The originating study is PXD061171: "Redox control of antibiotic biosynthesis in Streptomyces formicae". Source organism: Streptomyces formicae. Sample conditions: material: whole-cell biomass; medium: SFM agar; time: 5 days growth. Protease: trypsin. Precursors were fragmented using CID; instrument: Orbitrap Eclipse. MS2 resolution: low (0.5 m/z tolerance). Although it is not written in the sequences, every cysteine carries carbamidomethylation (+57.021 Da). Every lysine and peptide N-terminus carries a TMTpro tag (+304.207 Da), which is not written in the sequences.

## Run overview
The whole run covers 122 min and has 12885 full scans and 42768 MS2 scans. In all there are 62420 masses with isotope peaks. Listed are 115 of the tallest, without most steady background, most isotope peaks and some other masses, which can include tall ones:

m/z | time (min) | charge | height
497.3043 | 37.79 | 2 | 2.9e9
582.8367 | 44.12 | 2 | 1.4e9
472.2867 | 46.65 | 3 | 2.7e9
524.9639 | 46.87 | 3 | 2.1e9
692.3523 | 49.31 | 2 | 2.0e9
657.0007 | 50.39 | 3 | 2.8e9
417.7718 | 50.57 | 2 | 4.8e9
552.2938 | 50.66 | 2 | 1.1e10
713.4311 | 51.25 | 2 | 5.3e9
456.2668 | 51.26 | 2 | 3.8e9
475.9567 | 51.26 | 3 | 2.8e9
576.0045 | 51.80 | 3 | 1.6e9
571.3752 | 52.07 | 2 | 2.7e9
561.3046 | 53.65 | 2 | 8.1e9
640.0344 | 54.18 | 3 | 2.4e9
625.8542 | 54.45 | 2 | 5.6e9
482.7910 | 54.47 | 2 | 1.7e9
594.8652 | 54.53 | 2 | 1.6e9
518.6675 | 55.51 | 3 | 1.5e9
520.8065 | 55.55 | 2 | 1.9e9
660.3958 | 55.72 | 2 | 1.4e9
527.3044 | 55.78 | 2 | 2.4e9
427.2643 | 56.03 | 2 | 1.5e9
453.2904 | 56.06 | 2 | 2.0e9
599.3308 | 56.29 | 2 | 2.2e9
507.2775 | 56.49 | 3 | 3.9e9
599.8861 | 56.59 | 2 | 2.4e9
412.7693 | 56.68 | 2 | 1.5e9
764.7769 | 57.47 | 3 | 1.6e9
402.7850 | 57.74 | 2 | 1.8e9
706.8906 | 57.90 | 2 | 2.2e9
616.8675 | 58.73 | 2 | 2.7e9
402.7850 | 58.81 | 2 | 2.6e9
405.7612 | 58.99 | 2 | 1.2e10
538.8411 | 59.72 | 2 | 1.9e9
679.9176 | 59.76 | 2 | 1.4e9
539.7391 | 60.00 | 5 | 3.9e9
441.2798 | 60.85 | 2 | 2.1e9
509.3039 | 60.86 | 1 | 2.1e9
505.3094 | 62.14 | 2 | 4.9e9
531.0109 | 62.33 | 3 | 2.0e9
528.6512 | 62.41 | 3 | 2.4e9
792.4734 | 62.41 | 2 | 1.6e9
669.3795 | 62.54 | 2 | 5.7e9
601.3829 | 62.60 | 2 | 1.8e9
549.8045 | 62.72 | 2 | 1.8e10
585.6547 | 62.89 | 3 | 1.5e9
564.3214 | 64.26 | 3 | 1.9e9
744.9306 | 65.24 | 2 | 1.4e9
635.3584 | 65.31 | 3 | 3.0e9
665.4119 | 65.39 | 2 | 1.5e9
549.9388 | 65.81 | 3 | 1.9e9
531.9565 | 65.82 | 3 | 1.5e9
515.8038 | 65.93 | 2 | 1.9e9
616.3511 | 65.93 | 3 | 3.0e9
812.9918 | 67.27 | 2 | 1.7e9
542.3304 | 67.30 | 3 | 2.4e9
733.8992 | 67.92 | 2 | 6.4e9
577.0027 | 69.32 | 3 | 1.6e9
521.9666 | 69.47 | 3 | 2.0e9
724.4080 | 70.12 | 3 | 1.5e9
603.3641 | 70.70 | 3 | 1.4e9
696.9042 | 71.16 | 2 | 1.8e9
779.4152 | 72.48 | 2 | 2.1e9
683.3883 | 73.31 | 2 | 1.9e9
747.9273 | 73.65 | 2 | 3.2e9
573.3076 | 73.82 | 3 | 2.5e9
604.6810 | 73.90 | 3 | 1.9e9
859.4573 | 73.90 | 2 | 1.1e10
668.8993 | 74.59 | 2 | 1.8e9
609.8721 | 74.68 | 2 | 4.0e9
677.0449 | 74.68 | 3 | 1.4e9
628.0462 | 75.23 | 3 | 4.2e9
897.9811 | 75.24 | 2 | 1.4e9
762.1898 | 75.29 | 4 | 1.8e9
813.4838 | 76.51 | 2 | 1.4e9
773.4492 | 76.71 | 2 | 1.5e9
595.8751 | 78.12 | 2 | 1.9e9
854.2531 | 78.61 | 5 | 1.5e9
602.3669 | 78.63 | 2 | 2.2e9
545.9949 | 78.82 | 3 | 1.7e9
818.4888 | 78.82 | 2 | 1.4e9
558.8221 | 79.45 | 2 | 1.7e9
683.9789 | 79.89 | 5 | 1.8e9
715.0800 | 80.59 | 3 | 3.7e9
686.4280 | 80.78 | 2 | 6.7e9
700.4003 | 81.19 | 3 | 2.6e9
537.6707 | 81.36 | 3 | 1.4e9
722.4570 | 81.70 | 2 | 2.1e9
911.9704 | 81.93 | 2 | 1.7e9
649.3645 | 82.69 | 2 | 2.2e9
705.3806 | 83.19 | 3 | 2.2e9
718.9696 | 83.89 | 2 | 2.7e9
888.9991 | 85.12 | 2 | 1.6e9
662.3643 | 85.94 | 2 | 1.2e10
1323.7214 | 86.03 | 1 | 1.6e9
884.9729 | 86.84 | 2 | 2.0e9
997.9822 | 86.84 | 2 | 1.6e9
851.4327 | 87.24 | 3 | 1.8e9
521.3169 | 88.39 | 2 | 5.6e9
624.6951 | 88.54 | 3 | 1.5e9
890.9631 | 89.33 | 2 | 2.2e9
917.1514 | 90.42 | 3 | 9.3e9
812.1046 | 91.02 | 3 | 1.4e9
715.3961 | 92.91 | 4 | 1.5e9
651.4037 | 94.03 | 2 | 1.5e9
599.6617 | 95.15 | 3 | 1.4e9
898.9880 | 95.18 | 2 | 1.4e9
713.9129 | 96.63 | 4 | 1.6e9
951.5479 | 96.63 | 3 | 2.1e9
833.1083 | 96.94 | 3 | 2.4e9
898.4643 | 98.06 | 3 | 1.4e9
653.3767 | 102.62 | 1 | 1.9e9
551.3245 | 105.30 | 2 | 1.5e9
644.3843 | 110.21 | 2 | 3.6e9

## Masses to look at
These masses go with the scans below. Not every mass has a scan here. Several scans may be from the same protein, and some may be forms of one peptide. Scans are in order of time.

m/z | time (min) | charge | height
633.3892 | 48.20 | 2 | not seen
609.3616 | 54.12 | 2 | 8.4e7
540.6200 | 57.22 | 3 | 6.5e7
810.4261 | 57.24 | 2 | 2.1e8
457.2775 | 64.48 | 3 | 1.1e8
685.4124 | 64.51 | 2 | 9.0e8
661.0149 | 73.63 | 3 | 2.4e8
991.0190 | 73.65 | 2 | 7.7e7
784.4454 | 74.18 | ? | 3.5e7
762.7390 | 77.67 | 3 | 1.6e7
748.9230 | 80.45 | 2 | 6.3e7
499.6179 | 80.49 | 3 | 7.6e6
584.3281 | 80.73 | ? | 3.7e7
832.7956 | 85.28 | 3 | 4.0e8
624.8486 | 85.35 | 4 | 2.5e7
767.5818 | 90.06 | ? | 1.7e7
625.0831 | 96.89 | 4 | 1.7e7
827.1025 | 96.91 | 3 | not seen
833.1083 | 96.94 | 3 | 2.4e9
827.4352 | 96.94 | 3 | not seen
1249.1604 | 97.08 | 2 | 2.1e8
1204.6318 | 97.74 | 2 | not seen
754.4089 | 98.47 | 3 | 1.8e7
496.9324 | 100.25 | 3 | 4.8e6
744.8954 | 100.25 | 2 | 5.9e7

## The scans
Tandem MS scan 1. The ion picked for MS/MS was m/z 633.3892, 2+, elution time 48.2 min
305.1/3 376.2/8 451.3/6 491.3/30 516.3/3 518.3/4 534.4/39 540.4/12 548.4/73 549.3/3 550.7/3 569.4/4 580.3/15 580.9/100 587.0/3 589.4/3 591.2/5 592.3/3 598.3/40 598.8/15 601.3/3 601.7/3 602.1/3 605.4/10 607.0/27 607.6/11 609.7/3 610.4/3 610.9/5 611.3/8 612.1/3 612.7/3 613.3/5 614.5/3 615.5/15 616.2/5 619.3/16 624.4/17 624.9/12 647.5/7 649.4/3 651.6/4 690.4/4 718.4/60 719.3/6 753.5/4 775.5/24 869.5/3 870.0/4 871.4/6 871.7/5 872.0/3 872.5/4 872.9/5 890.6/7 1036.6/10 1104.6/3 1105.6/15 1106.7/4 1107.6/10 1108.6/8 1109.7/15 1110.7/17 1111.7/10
Likeliest peptide: ADGAVPK
P(correct): 0.99
From: DUF2252 domain-containing protein (KY5_4104, A0A291QBX7)
Fragment ions: b1 376.2 | y1 451.3 | b2 491.3 | y2 548.4 | y2 13C 549.3 | b4-18 601.3 | b4 619.3 | precursor-18(2+) 624.4 | y3 647.5 | a5 690.4 | y4 or b5 718.4 | y5 775.5 | y6 890.6

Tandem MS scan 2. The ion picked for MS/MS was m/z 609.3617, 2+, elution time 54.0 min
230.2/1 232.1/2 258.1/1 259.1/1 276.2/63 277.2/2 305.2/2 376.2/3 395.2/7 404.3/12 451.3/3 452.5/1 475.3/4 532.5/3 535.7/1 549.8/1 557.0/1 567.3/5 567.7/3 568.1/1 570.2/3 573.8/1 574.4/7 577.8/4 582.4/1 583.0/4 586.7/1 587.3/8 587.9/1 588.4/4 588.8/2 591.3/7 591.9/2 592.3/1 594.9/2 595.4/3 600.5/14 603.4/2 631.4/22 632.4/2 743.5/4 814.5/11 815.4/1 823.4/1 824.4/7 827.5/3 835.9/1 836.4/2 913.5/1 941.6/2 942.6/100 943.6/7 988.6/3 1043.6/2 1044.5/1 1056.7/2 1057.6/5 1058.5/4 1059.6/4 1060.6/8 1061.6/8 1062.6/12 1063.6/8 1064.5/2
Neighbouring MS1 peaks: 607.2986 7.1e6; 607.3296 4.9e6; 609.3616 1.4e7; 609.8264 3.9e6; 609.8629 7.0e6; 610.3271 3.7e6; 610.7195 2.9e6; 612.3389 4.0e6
Likeliest peptide: VAGVPVDTR
P(correct): 0.99
From: 5-carboxymethyl-2-hydroxymuconate semialdehyde dehydrogenase (KY5_2590c, A0A291Q7U1)
Fragment ions: y2 276.2 | a1 376.2 | b1 404.3 | b2 475.3 | b3 532.5 | y5 587.3 | precursor-18(2+) 600.5 | b4 631.4 | b4 13C 632.4 | y7 743.5 | y8 814.5 | y8 13C 815.4 | b6 827.5 | b7 942.6 | b7 13C 943.6

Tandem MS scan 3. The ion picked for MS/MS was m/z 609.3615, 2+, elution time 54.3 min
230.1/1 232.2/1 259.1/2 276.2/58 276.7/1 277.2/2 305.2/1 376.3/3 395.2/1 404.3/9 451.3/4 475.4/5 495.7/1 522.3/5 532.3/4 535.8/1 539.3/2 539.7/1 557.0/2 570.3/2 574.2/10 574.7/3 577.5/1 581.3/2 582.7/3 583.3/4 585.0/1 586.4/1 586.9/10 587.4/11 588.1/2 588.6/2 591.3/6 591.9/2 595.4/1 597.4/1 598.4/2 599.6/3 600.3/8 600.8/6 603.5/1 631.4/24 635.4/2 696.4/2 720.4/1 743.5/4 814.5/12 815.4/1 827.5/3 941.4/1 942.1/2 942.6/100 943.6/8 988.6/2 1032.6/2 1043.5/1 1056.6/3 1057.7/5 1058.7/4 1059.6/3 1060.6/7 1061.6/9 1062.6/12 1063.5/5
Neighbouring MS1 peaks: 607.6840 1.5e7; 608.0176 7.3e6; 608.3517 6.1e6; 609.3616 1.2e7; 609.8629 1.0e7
The same precursor as scan 2 and at about the same time. Recurring here: scan 2's b3, b4, b6, b7, y2, y5, y7 and y8.
Likeliest peptide: VAGVPVDTR
P(correct): 0.99
From: 5-carboxymethyl-2-hydroxymuconate semialdehyde dehydrogenase (KY5_2590c, A0A291Q7U1)
Fragment ions: y2-17 259.1 | y2 276.2 | a1 376.3 | b1 404.3 | b2 475.4 | b3 532.3 | y5-17 570.3 | y5 587.4 | precursor-18(2+) 600.3 | b4 631.4 | y7 743.5 | y8 814.5 | y8 13C 815.4 | b6 827.5 | b7 942.6 | b7 13C 943.6

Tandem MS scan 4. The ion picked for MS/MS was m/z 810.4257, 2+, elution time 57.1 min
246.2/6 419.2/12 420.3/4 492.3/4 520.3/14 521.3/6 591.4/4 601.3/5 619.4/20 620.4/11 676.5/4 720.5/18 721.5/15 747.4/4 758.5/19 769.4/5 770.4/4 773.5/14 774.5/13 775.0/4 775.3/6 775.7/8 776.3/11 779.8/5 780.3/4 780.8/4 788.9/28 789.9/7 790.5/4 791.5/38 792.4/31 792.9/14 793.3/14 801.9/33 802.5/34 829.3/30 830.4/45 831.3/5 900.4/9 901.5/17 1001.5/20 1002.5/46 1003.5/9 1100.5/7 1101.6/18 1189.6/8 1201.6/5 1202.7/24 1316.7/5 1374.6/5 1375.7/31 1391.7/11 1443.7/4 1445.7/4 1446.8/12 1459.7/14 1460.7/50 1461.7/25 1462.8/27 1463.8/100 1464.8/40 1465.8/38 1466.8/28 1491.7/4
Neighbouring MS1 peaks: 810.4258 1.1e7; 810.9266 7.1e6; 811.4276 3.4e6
Likeliest peptide: NTVTAPGGWGEAR
P(correct): 0.99
From: 5-carboxymethyl-2-hydroxymuconate semialdehyde dehydrogenase (KY5_2590c, A0A291Q7U1)
Fragment ions: y2 246.2 | b1 419.2 | b1 13C 420.3 | a2 492.3 | b2 520.3 | b2 13C 521.3 | a3 591.4 | b3 619.4 | b4 720.5 | b5-18 773.5 | b5 791.5 | precursor-18(2+) 801.9 | y8 829.3 | y9 900.4 | y10 1001.5 | b8 1002.5 | b8 13C 1003.5 | y11 1100.5 | y12 1201.6 | b11 1374.6 | b12 1445.7

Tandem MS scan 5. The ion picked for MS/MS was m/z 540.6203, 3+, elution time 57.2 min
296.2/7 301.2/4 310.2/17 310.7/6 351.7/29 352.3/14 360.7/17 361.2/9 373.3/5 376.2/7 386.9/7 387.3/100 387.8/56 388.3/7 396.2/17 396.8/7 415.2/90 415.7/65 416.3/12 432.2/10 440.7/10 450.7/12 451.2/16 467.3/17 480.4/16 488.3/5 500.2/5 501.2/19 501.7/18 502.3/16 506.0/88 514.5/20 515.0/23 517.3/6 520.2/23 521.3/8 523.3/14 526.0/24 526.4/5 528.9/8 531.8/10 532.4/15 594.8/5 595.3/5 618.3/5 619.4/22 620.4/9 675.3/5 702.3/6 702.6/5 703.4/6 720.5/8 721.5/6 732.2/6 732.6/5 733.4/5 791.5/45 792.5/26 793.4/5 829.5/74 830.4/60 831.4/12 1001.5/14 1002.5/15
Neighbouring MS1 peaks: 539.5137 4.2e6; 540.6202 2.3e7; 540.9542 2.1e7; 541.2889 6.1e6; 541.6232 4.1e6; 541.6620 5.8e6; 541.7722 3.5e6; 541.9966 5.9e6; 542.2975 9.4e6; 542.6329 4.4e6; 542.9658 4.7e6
The same neutral mass as scan 4, at another charge and at about the same time. The peaks in common include scan 4's b2, b3, b4, b5, b8, y8 and y10.
Likeliest peptide: NTVTAPGGWGEAR
P(correct): 0.99
From: 5-carboxymethyl-2-hydroxymuconate semialdehyde dehydrogenase (KY5_2590c, A0A291Q7U1)
Fragment ions: y8(2+) 415.2 | y4 432.2 | y9(2+) 450.7 | y10(2+) 501.2 | b2 520.2 | b2 13C 521.3 | b9(2+) 594.8 | y5 618.3 | b3 619.4 | b3 13C 620.4 | y6 675.3 | b4 720.5 | y7 732.2 | b5 791.5 | b5 13C 792.5 | y8 829.5 | y10 1001.5 | b8 1002.5

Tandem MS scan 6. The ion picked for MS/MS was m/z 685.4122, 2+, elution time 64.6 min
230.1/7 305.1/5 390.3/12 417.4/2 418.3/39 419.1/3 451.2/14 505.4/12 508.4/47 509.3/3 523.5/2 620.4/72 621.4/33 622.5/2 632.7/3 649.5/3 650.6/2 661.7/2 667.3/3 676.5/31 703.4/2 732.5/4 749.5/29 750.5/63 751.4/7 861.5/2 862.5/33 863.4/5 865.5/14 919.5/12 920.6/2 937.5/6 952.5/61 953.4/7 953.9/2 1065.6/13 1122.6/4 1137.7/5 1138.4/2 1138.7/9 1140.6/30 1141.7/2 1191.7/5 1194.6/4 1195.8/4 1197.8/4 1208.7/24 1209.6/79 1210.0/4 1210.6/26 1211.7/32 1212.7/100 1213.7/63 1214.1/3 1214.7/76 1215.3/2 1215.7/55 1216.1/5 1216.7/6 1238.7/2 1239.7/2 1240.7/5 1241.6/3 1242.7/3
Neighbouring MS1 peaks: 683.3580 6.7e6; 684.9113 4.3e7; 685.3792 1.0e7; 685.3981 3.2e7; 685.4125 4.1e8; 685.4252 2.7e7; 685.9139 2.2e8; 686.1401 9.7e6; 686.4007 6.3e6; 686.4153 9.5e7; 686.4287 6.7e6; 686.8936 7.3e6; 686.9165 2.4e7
Likeliest peptide: LSDELGK
P(correct): 0.99
From: ATP synthase subunit alpha (atpA, A0A291QG55)
Fragment ions: a1 390.3 | b1 418.3 | b1 13C 419.1 | y1 451.2 | b2 505.4 | y2 508.4 | y2 13C 509.3 | b3 620.4 | precursor-18(2+) 676.5 | y4-18 732.5 | b4 749.5 | y4 750.5 | y4 13C 751.4 | b5 862.5 | b5 13C 863.4 | y5 865.5 | b6 919.5 | b6 13C 920.6 | y6 952.5 | y6 13C 953.4

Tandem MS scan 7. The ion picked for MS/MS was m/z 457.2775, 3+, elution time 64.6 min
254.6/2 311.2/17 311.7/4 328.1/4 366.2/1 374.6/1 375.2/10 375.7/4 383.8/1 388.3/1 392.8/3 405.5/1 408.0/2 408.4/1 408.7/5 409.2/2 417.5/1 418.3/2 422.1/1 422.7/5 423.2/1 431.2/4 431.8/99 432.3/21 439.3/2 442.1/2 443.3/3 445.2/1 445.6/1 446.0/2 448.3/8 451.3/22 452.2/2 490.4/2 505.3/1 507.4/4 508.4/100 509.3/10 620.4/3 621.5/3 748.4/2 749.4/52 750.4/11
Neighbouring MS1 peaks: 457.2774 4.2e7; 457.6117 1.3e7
Same neutral mass as scan 6, in a different charge state and at about the same time. Shared peaks include that scan's b1, b3, b4, y1 and y2.
Likeliest peptide: LSDELGK
P(correct): 0.99
From: ATP synthase subunit alpha (atpA, A0A291QG55)
Fragment ions: y2(2+) 254.6 | y3(2+) or b3(2+) 311.2 | b4(2+) 375.2 | b1 418.3 | b5(2+) 431.8 | y1 451.3 | y1 13C 452.2 | y2 508.4 | y2 13C 509.3 | b3 620.4 | y3 621.5 | b4 749.4 | b4 13C 750.4

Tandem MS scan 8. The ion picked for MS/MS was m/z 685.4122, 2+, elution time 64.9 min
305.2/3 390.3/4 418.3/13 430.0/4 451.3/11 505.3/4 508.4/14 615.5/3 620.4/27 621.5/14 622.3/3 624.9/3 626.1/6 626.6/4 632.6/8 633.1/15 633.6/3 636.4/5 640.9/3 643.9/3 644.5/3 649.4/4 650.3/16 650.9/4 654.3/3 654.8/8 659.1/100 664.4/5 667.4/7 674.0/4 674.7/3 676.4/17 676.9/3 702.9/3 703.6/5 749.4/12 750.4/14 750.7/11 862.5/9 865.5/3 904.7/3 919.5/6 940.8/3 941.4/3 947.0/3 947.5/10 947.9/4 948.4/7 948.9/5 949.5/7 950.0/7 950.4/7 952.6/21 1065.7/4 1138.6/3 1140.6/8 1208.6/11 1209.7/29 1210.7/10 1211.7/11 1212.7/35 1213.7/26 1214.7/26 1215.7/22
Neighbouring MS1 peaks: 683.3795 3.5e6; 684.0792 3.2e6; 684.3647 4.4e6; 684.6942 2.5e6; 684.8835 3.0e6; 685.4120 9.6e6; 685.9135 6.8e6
The same precursor as scan 6 and at about the same time. Shared peaks include scan 6's b4, b5, b6, y1, y2, y4, y5 and y6.
Likeliest peptide: LSDELGK
P(correct): 0.99
From: ATP synthase subunit alpha (atpA, A0A291QG55)
Fragment ions: a1 390.3 | b1 418.3 | y1 451.3 | b2 505.3 | y2 508.4 | b3 620.4 | y3 621.5 | y3 13C 622.3 | precursor-18(2+) 676.4 | b4 749.4 | y4 750.4 | b5 862.5 | y5 865.5 | b6 919.5 | y6 952.6

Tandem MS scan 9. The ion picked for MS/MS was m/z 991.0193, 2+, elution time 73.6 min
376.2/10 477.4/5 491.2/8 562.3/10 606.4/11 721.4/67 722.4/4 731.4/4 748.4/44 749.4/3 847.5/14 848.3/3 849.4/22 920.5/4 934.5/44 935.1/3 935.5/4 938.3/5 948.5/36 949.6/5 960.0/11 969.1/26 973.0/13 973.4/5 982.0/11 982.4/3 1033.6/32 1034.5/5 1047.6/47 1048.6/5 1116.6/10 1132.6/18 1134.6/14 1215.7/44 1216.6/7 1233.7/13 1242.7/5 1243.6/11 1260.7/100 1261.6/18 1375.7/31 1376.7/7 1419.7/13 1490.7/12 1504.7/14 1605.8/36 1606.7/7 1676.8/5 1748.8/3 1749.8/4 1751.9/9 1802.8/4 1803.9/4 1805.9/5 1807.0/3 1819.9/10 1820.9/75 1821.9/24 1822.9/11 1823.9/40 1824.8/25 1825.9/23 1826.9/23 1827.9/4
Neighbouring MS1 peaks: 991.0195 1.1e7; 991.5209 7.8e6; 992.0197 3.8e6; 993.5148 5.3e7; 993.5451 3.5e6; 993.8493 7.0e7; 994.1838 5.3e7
Likeliest peptide: ATEDQVVSVWAGTTGR
P(correct): 0.99
From: ATP synthase subunit alpha (atpA, A0A291QG55)
Fragment ions: b1 376.2 | b2 477.4 | y5 491.2 | y6 562.3 | b3 606.4 | b4 721.4 | b4 13C 722.4 | y7-17 731.4 | y7 748.4 | y7 13C 749.4 | y8 847.5 | y8 13C 848.3 | b5 849.4 | a6 920.5 | y9 934.5 | b6 948.5 | b6 13C 949.6 | precursor-18(2+) 982.0 | y10 1033.6 | y10 13C 1034.5 | b7 1047.6 | b7 13C 1048.6 | b8-18 1116.6 | y11 1132.6 | b8 1134.6 | b9-18 1215.7 | b9 1233.7 | y12-18 1242.7 | y12-17 1243.6 | y12 1260.7 | y12 13C 1261.6 | y13 1375.7 | y13 13C 1376.7 | b10 1419.7 | b11 1490.7 | y14 1504.7 | y15 1605.8 | y15 13C 1606.7 | b14 1749.8

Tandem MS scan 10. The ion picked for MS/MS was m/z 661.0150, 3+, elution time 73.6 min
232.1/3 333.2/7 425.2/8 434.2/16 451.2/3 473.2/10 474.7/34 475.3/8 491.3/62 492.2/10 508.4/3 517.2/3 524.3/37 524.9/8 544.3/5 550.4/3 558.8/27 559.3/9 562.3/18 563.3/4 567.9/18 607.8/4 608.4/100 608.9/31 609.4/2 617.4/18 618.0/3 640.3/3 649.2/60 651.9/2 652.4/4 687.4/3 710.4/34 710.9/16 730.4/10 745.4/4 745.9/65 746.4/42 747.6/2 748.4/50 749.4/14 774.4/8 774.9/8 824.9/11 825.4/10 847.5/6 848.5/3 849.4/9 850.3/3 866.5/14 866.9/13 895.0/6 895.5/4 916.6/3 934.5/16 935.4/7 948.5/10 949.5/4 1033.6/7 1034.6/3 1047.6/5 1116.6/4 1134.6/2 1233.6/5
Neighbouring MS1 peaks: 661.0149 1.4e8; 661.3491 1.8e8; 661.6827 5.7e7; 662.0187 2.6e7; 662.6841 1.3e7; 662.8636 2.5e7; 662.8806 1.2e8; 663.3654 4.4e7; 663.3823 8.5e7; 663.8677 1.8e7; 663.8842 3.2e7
Same neutral mass as scan 9, at another charge and at about the same time. The peaks in common include that scan's b8, b9, y5, y6, y7, y8, y9 and y10.
Likeliest peptide: ATEDQVVSVWAGTTGR
P(correct): 0.99
From: ATP synthase subunit alpha (atpA, A0A291QG55)
Fragment ions: y2 232.1 | y3 333.2 | y4 434.2 | y5-18 473.2 | b6(2+) 474.7 | y5 491.3 | y5 13C 492.2 | y10(2+) 517.2 | b7(2+) 524.3 | y6-18 544.3 | b8-18(2+) or b8-17(2+) 559.3 | y6 562.3 | y6 13C 563.3 | b8(2+) 567.9 | b9-18(2+) 608.4 | b9(2+) 617.4 | b10(2+) 710.4 | y7-18 730.4 | b11(2+) 745.9 | y7 748.4 | y7 13C 749.4 | b12(2+) 774.4 | b13(2+) 824.9 | y8 847.5 | y8 13C 848.5 | b5 849.4 | b5 13C 850.3 | b14-18(2+) 866.5 | b15-18(2+) 895.0 | y9 934.5 | y9 13C 935.4 | b6 948.5 | b6 13C 949.5 | y10 1033.6 | y10 13C 1034.6 | b7 1047.6 | b8-18 1116.6 | b8 1134.6 | b9 1233.6

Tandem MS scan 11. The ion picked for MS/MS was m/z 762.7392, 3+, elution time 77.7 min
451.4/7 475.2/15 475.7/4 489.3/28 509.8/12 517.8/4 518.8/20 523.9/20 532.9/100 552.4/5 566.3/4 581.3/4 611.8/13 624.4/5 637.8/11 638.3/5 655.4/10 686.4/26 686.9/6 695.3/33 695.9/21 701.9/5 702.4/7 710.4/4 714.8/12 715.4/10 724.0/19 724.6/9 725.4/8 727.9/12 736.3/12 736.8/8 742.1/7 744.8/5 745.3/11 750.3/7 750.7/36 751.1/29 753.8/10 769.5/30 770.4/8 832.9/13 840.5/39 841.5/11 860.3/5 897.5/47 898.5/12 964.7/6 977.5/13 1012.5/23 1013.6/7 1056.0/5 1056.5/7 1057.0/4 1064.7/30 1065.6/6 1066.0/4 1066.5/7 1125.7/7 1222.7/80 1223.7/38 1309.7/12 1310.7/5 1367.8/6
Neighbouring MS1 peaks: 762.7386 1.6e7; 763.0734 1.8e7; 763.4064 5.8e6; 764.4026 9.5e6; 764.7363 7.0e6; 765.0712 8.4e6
Likeliest peptide: ATFTDHSPIDGAPLAEIAR
P(correct): 0.99
From: 5-carboxymethyl-2-hydroxymuconate semialdehyde dehydrogenase (KY5_2590c, A0A291Q7U1)
Fragment ions: b6(2+) 489.3 | b7(2+) 532.9 | b8(2+) 581.3 | y12(2+) 611.8 | b3 624.4 | b9(2+) or y18(3+) 637.8 | y13(2+) or y6-17 655.4 | b10-18(2+) 686.4 | b10(2+) 695.3 | b11-18(2+) or y14-18(2+) 714.8 | y14(2+) or b11(2+) 724.0 | y7 769.5 | y7 13C 770.4 | y8 840.5 | y8 13C 841.5 | y9 897.5 | y9 13C 898.5 | b16(2+) 964.7 | b6 977.5 | y10 1012.5 | y10 13C 1013.6 | b7 1064.7 | b7 13C 1065.6 | y11 1125.7 | y12 1222.7 | y12 13C 1223.7 | y13 1309.7 | y13 13C 1310.7

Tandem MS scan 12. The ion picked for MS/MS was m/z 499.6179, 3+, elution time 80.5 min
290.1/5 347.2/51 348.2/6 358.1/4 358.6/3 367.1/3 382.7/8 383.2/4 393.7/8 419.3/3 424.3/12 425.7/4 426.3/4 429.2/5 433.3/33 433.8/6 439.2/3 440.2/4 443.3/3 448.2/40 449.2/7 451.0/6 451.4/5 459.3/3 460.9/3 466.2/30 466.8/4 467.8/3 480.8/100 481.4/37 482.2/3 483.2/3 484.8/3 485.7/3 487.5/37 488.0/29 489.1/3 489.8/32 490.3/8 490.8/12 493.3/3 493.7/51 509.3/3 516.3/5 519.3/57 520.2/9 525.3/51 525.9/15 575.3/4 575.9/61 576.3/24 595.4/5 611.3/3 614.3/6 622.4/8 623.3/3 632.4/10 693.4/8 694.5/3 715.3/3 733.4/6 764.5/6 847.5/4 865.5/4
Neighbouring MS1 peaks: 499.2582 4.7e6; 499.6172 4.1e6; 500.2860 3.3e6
Likeliest peptide: FGLAATLATGDR
P(correct): 0.99
From: 5-carboxymethyl-2-hydroxymuconate semialdehyde dehydrogenase (KY5_2590c, A0A291Q7U1)
Fragment ions: y2 290.1 | y3 347.2 | a1 or b6-18(2+) 424.3 | b6(2+) 433.3 | y4 448.2 | y4 13C 449.2 | b7-18(2+) 480.8 | a2 481.4 | b7(2+) 489.8 | precursor-18(3+) 493.7 | b2 509.3 | y5 519.3 | y5 13C 520.2 | b8(2+) 525.3 | b9(2+) 575.9 | b3 622.4 | b3 13C 623.3 | y6 632.4 | b4 693.4 | b4 13C 694.5 | y7 733.4 | b5 764.5 | b6 865.5

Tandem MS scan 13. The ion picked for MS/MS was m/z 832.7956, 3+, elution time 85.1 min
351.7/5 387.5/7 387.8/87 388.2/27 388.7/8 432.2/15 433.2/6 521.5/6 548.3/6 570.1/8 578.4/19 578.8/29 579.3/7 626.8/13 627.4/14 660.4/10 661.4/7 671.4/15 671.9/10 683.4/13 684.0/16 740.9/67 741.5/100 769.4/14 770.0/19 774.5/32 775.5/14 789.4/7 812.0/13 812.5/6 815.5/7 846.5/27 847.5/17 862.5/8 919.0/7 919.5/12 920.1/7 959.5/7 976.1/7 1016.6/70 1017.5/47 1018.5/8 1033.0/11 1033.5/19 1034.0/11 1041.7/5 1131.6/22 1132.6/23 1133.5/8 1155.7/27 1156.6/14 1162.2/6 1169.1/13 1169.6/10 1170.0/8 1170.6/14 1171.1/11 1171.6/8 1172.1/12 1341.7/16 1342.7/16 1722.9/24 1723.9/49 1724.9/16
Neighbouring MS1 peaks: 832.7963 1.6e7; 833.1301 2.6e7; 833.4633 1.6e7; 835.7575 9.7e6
Likeliest peptide: RVVDPLGNPIDGLGEIDTVGR
P(correct): 0.99
From: ATP synthase subunit alpha (atpA, A0A291QG55)
Fragment ions: b4(2+) 387.8 | y4 432.2 | y4 13C 433.2 | b7(2+) 521.5 | b8(2+) 578.8 | b9(2+) 626.8 | y6 660.4 | y13(2+) 671.4 | b10(2+) 683.4 | b11(2+) 740.9 | b12(2+) 769.4 | b4 774.5 | b4 13C 775.5 | y7 789.4 | y8 846.5 | y8 13C 847.5 | y17(2+) 862.5 | b15(2+) 919.0 | y9 959.5 | y10 1016.6 | y10 13C 1017.5 | b17(2+) 1033.5 | b7 1041.7 | y11 1131.6 | b8 1155.7 | b8 13C 1156.6 | y13 1341.7 | y13 13C 1342.7 | y17 1722.9

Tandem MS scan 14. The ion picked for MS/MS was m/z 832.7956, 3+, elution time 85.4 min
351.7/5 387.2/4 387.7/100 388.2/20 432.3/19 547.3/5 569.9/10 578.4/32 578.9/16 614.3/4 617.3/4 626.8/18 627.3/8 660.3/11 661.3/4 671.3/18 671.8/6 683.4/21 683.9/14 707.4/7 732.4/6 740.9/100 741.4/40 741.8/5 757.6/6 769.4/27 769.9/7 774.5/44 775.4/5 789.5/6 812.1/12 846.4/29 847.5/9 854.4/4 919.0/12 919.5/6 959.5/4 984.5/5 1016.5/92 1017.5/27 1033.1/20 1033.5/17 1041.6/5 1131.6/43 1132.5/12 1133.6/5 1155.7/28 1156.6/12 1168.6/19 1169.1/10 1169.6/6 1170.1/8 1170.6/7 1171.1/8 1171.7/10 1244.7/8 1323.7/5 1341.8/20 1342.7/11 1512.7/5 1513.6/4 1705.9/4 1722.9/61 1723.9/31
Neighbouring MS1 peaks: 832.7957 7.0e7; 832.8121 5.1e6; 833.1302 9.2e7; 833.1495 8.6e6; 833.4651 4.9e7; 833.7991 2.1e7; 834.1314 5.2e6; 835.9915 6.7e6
Same precursor as scan 13 and at about the same time. The peaks in common include that scan's y7, y8, y9, y10, y11, y13, y13(2+) and y17.
Likeliest peptide: RVVDPLGNPIDGLGEIDTVGR
P(correct): 0.99
From: ATP synthase subunit alpha (atpA, A0A291QG55)
Fragment ions: b4(2+) 387.7 | y4 432.3 | y5 547.3 | b8(2+) 578.4 | b9(2+) 626.8 | y6 660.3 | y6 13C 661.3 | y13(2+) 671.3 | b10(2+) 683.4 | b11(2+) 740.9 | b12(2+) 769.4 | b4 774.5 | b4 13C 775.4 | y7 789.5 | y8 846.4 | y8 13C 847.5 | b15(2+) 919.0 | y9 959.5 | b6 984.5 | y10 1016.5 | y10 13C 1017.5 | b17(2+) 1033.1 | b7 1041.6 | y11 1131.6 | y11 13C 1132.5 | b8 1155.7 | b8 13C 1156.6 | y12 1244.7 | y13-18 1323.7 | y13 1341.8 | y13 13C 1342.7 | y15 1512.7 | y15 13C 1513.6 | y17-17 1705.9 | y17 1722.9 | y17 13C 1723.9

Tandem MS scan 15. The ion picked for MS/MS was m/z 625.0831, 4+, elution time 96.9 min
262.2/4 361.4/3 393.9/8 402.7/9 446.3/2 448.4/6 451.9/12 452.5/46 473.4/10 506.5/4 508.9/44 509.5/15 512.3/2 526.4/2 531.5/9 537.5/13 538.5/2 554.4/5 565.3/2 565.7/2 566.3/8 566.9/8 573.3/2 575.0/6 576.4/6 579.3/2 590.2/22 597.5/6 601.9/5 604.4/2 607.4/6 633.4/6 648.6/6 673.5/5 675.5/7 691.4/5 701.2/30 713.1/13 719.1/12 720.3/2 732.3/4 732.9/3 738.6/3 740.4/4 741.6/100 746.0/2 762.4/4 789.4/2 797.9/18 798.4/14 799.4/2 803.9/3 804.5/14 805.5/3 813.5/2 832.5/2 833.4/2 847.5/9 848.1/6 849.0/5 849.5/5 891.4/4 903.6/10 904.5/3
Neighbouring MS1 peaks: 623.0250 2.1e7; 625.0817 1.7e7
Likeliest peptide: EIGSIVLGEFSGIEEGQSVSR
P(correct): 0.99
From: ATP synthase subunit alpha (atpA, A0A291QG55)
Fragment ions: y2 262.2 | y3 361.4 | b5(2+) 402.7 | y4 448.4 | b6(2+) 452.5 | b7(2+) 508.9 | y10(2+) 531.5 | b8(2+) 537.5 | y11(2+) 575.0 | b3 604.4 | y6 633.4 | y12(2+) 648.6 | b4-18 673.5 | b10(2+) 675.5 | b4 691.4 | y13(2+) 713.1 | b11(2+) 719.1 | y14(2+) 741.6 | y7 762.4 | y15(2+) 797.9 | b5 804.5 | b5 13C 805.5 | y16(2+) 847.5 | y8 891.4 | b6 903.6 | b6 13C 904.5

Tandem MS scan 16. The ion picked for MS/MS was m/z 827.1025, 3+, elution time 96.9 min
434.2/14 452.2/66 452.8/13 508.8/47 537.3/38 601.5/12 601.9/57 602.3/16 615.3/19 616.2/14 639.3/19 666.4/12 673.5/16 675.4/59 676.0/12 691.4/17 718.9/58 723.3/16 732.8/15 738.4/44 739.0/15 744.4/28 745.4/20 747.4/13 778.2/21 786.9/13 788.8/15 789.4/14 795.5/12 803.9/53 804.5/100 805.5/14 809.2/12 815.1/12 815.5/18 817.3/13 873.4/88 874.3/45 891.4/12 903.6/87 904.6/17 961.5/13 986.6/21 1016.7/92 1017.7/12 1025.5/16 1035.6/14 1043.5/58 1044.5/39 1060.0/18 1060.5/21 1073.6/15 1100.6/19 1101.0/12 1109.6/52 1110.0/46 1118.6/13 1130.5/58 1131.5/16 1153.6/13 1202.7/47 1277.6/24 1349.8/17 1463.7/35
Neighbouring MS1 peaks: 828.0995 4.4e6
Relative to scan 15, this peptide measures about 18.02 Da lighter. Shared peaks include that scan's b4, b5, b6, b10(2+) and b11(2+). Shifted by that mass, divided by the ion's charge: scan 15's y6 to 615.3, y7 to 744.4, y8 to 873.4, y12(2+) to 639.3, y14(2+) to 732.8.
Likeliest peptide: EIGSIVLGEFSGIEEGQS[-18.0106]VSR
P(correct): 0.75
Could also be: EIGSIVLGEFSGIEEGQSVS[-18.0106]R, probability 0.10; none of these, probability 0.15
From: ATP synthase subunit alpha (atpA, A0A291QG55)
Fragment ions for the leading candidate: b1 434.2 | y6 615.3 | y12(2+) 639.3 | b10-18(2+) 666.4 | b4-18 673.5 | b10(2+) 675.4 | b4 691.4 | b11(2+) 718.9 | y14-18(2+) 723.3 | y14(2+) 732.8 | b12-18(2+) 738.4 | y7 744.4 | b12(2+) 747.4 | y15(2+) 788.8 | b13(2+) 803.9 | b5 804.5 | b5 13C 805.5 | y8 873.4 | y8 13C 874.3 | b6 903.6 | b6 13C 904.6 | b16(2+) 961.5 | y9 986.6 | b7 1016.7 | b7 13C 1017.7 | b17(2+) or y10-18 1025.5 | y10 1043.5 | y10 13C 1044.5 | b18(2+) 1060.5 | b8 1073.6 | b19-18(2+) 1100.6 | b19(2+) 1109.6 | y11 1130.5 | y11 13C 1131.5 | b20(2+) 1153.6 | b9 1202.7 | y12 1277.6 | b10 1349.8 | y14 1463.7

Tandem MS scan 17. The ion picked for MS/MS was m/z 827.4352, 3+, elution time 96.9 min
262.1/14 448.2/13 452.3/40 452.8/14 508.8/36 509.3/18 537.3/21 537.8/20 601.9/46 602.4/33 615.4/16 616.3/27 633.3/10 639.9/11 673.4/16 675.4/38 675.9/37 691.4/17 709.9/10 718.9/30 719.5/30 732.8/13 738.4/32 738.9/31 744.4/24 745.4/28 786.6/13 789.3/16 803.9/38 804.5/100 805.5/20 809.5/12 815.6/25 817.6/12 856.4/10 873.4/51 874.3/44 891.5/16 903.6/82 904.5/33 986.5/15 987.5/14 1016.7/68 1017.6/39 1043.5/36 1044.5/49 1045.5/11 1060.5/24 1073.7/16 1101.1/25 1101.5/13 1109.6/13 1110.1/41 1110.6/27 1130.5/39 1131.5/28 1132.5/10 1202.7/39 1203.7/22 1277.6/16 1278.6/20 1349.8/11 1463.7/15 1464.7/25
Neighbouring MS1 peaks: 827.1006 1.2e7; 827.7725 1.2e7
Likeliest peptide: none found

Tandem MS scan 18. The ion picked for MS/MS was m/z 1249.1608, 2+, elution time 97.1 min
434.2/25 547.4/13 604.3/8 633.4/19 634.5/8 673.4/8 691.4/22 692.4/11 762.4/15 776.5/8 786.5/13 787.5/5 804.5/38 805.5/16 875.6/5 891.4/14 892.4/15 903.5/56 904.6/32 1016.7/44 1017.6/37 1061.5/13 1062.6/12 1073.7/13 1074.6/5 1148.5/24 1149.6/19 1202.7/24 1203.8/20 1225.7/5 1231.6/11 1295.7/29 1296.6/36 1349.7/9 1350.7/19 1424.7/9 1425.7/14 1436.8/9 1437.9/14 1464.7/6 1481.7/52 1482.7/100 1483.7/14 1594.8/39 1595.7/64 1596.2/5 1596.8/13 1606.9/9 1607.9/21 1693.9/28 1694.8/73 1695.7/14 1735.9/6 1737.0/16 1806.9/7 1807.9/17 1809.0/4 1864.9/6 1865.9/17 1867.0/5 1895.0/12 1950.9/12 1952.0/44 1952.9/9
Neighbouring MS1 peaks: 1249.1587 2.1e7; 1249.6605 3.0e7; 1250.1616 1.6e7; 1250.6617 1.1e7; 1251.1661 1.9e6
Same neutral mass as scan 15, in a different charge state and at about the same time. Recurring here: scan 15's b3, b4, b5, b6, y6, y7 and y8.
Likeliest peptide: EIGSIVLGEFSGIEEGQSVSR
P(correct): 0.99
From: ATP synthase subunit alpha (atpA, A0A291QG55)
Fragment ions: b1 434.2 | b2 547.4 | b3 604.3 | y6 633.4 | y6 13C 634.5 | b4-18 673.4 | b4 691.4 | b4 13C 692.4 | y7 762.4 | a5 776.5 | b5-18 786.5 | b5 804.5 | b5 13C 805.5 | a6 875.6 | y8 891.4 | b6 903.5 | b6 13C 904.6 | b7 1016.7 | y10 1061.5 | b8 1073.7 | b8 13C 1074.6 | y11 1148.5 | y11 13C 1149.6 | b9 1202.7 | b9 13C 1203.8 | y12 1295.7 | b10 1349.7 | y13 1424.7 | b11 1436.8 | y14-17 1464.7 | y14 1481.7 | y15 1594.8 | b13 1606.9 | y16 1693.9 | b14 1735.9 | y17 1806.9 | b15 1864.9 | y19 1950.9

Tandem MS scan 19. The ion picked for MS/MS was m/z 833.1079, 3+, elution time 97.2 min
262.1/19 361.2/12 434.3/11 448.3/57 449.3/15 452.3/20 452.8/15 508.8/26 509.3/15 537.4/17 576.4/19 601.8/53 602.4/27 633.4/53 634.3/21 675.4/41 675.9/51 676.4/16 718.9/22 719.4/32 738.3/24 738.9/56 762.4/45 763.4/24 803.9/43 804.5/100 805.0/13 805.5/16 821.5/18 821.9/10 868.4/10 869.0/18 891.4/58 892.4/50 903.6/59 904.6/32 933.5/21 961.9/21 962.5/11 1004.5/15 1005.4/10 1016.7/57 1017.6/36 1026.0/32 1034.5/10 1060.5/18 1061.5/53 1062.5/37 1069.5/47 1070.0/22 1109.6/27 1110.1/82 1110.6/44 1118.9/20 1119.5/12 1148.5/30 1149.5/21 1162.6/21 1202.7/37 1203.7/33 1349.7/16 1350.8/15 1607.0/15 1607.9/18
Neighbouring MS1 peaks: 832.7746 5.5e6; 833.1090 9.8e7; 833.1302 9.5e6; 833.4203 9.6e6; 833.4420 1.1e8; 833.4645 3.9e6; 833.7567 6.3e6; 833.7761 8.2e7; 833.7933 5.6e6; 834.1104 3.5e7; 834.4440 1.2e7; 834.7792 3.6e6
Same neutral mass as scan 15, in a different charge state and at about the same time. Recurring here: that scan's b10(2+), b11(2+), y2, y3, y4, y6, y7 and y8.
Likeliest peptide: EIGSIVLGEFSGIEEGQSVSR
P(correct): 0.99
From: ATP synthase subunit alpha (atpA, A0A291QG55)
Fragment ions: y2 262.1 | y3 361.2 | b1 434.3 | y4 448.3 | y4 13C 449.3 | b6(2+) 452.3 | b8(2+) 537.4 | y5 576.4 | y6 633.4 | y6 13C 634.3 | b10(2+) 675.4 | b11(2+) 718.9 | b12-18(2+) 738.3 | y7 762.4 | y7 13C 763.4 | b13(2+) 803.9 | b5 804.5 | b14(2+) 869.0 | y8 891.4 | b6 903.6 | b6 13C 904.6 | b15(2+) 933.5 | b16(2+) 961.9 | y9 1004.5 | y9 13C 1005.4 | b7 1016.7 | b7 13C 1017.6 | b18-18(2+) or b18-17(2+) 1060.5 | y10 1061.5 | y10 13C 1062.5 | b18(2+) 1069.5 | b19-18(2+) 1109.6 | b19(2+) 1118.9 | y11 1148.5 | y11 13C 1149.5 | b20(2+) 1162.6 | b9 1202.7 | b9 13C 1203.7 | b10 1349.7 | b10 13C 1350.8 | b13 1607.0 | b13 13C 1607.9

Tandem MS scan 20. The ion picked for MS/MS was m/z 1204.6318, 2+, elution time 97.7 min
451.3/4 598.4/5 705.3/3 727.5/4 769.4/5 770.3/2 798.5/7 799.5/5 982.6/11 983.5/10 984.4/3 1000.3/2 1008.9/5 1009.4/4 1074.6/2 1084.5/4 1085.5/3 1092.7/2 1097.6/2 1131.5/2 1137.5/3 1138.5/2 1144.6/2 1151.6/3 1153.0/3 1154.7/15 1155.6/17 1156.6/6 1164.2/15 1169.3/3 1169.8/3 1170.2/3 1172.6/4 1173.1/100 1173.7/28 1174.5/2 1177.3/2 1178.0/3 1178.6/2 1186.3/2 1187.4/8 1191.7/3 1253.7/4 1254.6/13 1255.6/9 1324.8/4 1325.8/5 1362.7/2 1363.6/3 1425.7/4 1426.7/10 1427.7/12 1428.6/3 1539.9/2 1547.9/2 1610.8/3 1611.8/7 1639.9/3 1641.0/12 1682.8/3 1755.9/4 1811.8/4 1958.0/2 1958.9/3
Likeliest peptide: M[+15.9949]SDDTLTAVGDAIAEFK
P(correct): 0.99
From: ATP synthase subunit alpha (atpA, A0A291QG55)
Fragment ions: y1 451.3 | y2 598.4 | y3 727.5 | b4 769.4 | b4 13C 770.3 | y4 798.5 | y4 13C 799.5 | y6 982.6 | b6 983.5 | b6 13C 984.4 | b7 1084.5 | b7 13C 1085.5 | y7 1097.6 | b8-18 1137.5 | b8-18 13C 1138.5 | y8 1154.7 | b8 1155.6 | b8 13C 1156.6 | y9 1253.7 | b9 1254.6 | b9 13C 1255.6 | y10 1324.8 | y11 1425.7 | b11 1426.7 | b13 1610.8 | y13 1639.9 | b16 1958.0 | b16 13C 1958.9

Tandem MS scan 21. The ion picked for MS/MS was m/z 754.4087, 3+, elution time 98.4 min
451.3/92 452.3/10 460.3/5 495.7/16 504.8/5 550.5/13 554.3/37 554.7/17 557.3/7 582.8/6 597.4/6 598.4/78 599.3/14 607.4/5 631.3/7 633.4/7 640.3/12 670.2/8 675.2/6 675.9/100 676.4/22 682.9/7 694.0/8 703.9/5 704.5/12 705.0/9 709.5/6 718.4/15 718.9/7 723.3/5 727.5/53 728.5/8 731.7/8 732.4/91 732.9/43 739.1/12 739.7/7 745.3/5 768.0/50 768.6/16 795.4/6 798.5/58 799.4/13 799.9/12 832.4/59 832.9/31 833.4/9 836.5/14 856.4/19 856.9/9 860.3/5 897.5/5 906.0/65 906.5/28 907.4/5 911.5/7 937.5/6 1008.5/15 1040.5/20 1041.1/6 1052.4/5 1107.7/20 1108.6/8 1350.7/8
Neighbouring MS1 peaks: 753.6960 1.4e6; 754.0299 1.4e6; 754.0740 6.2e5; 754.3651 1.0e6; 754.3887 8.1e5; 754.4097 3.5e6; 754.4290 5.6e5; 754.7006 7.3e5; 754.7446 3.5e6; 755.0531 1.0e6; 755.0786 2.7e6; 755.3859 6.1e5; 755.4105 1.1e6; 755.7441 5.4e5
Compared with scan 20, this peptide measures about 147.04 Da lighter. Recurring here: that scan's y1, y2, y3 and y4. Moved by the same mass: scan 20's b6 to 836.5 (b5 here), b7 to 937.5 (b6 here), b8 to 1008.5 (b7 here), b9 to 1107.7 (b8 here).
Likeliest peptide: SDDTLTAVGDAIAEFK
P(correct): 0.99
From: ATP synthase subunit alpha (atpA, A0A291QG55)
Fragment ions: y1 451.3 | y1 13C 452.3 | b8(2+) 554.3 | b9(2+) 582.8 | y2 598.4 | y2 13C 599.3 | b10-18(2+) 631.3 | b10(2+) 640.3 | b11(2+) 675.9 | y11-18(2+) 704.5 | y3-18 709.5 | b4 723.3 | y3 727.5 | y3 13C 728.5 | b12(2+) 732.4 | b13(2+) 768.0 | y4 798.5 | y4 13C 799.4 | b14(2+) 832.4 | b5 836.5 | b15(2+) 906.0 | y5 911.5 | b6 937.5 | b7 1008.5 | b8 1107.7 | b8 13C 1108.6 | b11 1350.7

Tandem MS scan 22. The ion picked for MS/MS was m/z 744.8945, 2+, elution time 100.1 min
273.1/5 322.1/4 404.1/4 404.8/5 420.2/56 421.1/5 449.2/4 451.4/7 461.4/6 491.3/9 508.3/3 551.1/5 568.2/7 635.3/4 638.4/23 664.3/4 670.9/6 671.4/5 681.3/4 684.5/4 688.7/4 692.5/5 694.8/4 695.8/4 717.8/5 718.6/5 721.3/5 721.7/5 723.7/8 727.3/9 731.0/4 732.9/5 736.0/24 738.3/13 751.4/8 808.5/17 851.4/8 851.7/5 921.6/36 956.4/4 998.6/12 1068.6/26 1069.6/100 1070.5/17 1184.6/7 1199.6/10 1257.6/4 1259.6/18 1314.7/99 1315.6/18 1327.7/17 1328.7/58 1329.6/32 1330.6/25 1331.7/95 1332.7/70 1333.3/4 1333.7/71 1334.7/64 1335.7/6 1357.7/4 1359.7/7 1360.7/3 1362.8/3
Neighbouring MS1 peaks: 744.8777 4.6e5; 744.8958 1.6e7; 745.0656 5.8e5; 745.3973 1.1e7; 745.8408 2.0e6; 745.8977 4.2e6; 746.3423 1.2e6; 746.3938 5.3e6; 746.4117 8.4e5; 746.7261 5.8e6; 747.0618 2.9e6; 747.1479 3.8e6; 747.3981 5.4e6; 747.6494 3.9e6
Likeliest peptide: DAFLGLFMDR
P(correct): 0.99
From: 5-carboxymethyl-2-hydroxymuconate semialdehyde dehydrogenase (KY5_2590c, A0A291Q7U1)
Fragment ions: y2-17 273.1 | y3-17 404.1 | b1 420.2 | b2 491.3 | y4 568.2 | b3 638.4 | y5-17 664.3 | y5 681.3 | y6-17 721.3 | precursor-18(2+) 736.0 | y6 738.3 | b4 751.4 | b5 808.5 | y7 851.4 | b6 921.6 | y8 998.6 | b7 1068.6 | y9 1069.6 | y9 13C 1070.5 | b8 1199.6 | b9 1314.7 | b9 13C 1315.6

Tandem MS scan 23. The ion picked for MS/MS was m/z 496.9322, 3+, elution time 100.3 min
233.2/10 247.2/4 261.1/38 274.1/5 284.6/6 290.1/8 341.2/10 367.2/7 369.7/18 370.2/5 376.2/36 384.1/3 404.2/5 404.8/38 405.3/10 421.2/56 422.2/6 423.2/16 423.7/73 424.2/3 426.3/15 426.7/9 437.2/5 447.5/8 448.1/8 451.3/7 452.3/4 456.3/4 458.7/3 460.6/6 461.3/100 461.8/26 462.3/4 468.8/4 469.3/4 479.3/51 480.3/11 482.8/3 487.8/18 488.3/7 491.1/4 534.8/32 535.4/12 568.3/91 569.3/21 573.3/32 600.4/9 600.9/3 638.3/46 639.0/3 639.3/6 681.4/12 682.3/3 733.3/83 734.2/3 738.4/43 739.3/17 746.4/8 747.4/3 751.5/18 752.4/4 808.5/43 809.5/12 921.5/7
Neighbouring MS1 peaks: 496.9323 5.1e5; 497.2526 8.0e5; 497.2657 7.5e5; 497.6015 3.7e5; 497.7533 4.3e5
The same neutral mass as scan 22, in a different charge state and at about the same time. The peaks in common include that scan's b3, b4, b5, b6, y4, y5 and y6.
Likeliest peptide: DAFLGLFMDR
P(correct): 0.99
From: 5-carboxymethyl-2-hydroxymuconate semialdehyde dehydrogenase (KY5_2590c, A0A291Q7U1)
Fragment ions: y4(2+) 284.6 | y2 290.1 | y5(2+) 341.2 | y6(2+) 369.7 | b5(2+) 404.8 | y3 421.2 | y3 13C 422.2 | y7(2+) 426.3 | b6(2+) 461.3 | b7(2+) 534.8 | y4 568.3 | y4 13C 569.3 | b8(2+) 600.4 | b3 638.3 | y5 681.4 | y5 13C 682.3 | y6 738.4 | y6 13C 739.3 | b4 751.5 | b4 13C 752.4 | b5 808.5 | b5 13C 809.5 | b6 921.5

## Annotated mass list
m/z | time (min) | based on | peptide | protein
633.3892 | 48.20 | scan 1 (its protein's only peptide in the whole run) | ADGAVPK | DUF2252 domain-containing protein (A0A291QBX7) (rests on one peptide)
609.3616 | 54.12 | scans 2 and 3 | VAGVPVDTR | 5-carboxymethyl-2-hydroxymuconate semialdehyde dehydrogenase (A0A291Q7U1)
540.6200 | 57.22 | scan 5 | NTVTAPGGWGEAR | 5-carboxymethyl-2-hydroxymuconate semialdehyde dehydrogenase (A0A291Q7U1)
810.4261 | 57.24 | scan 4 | NTVTAPGGWGEAR | 5-carboxymethyl-2-hydroxymuconate semialdehyde dehydrogenase (A0A291Q7U1)
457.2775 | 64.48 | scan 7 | LSDELGK | atpA
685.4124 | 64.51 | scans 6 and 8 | LSDELGK | atpA
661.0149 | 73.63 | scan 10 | ATEDQVVSVWAGTTGR | atpA
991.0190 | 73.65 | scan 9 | ATEDQVVSVWAGTTGR | atpA
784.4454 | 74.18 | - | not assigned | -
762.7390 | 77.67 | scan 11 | ATFTDHSPIDGAPLAEIAR | 5-carboxymethyl-2-hydroxymuconate semialdehyde dehydrogenase (A0A291Q7U1)
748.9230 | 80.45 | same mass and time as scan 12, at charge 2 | FGLAATLATGDR | 5-carboxymethyl-2-hydroxymuconate semialdehyde dehydrogenase (A0A291Q7U1)
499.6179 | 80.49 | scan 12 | FGLAATLATGDR | 5-carboxymethyl-2-hydroxymuconate semialdehyde dehydrogenase (A0A291Q7U1)
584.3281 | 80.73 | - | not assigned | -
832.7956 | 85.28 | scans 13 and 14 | RVVDPLGNPIDGLGEIDTVGR | atpA
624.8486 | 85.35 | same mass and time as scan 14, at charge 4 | RVVDPLGNPIDGLGEIDTVGR | atpA
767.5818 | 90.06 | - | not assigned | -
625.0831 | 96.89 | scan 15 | EIGSIVLGEFSGIEEGQSVSR | atpA
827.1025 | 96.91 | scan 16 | EIGSIVLGEFSGIEEGQS[-18.0106]VSR (site uncertain) | atpA
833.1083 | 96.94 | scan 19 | EIGSIVLGEFSGIEEGQSVSR | atpA
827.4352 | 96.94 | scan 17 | not assigned | -
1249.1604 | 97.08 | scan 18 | EIGSIVLGEFSGIEEGQSVSR | atpA
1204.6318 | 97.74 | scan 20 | M[+15.9949]SDDTLTAVGDAIAEFK | atpA
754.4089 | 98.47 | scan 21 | SDDTLTAVGDAIAEFK | atpA
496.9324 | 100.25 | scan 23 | DAFLGLFMDR | 5-carboxymethyl-2-hydroxymuconate semialdehyde dehydrogenase (A0A291Q7U1)
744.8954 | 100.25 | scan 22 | DAFLGLFMDR | 5-carboxymethyl-2-hydroxymuconate semialdehyde dehydrogenase (A0A291Q7U1)

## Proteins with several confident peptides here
- Scans 2, 3, 4, 5, 11, 12, 22 and 23: 5 peptides of 5-carboxymethyl-2-hydroxymuconate semialdehyde dehydrogenase (KY5_2590c, A0A291Q7U1). These scans cover residues 12-20, 41-59, 316-325, 428-439 and 493-505 of its 507 residues.
- Scans 6, 7, 8, 9, 10, 13, 14, 15, 16, 18, 19, 20 and 21: 6 peptides of ATP synthase subunit alpha (atpA, A0A291QG55). These scans cover residues 74-94, 110-130, 316-322, 441-456 and 493-509 of its 530 residues.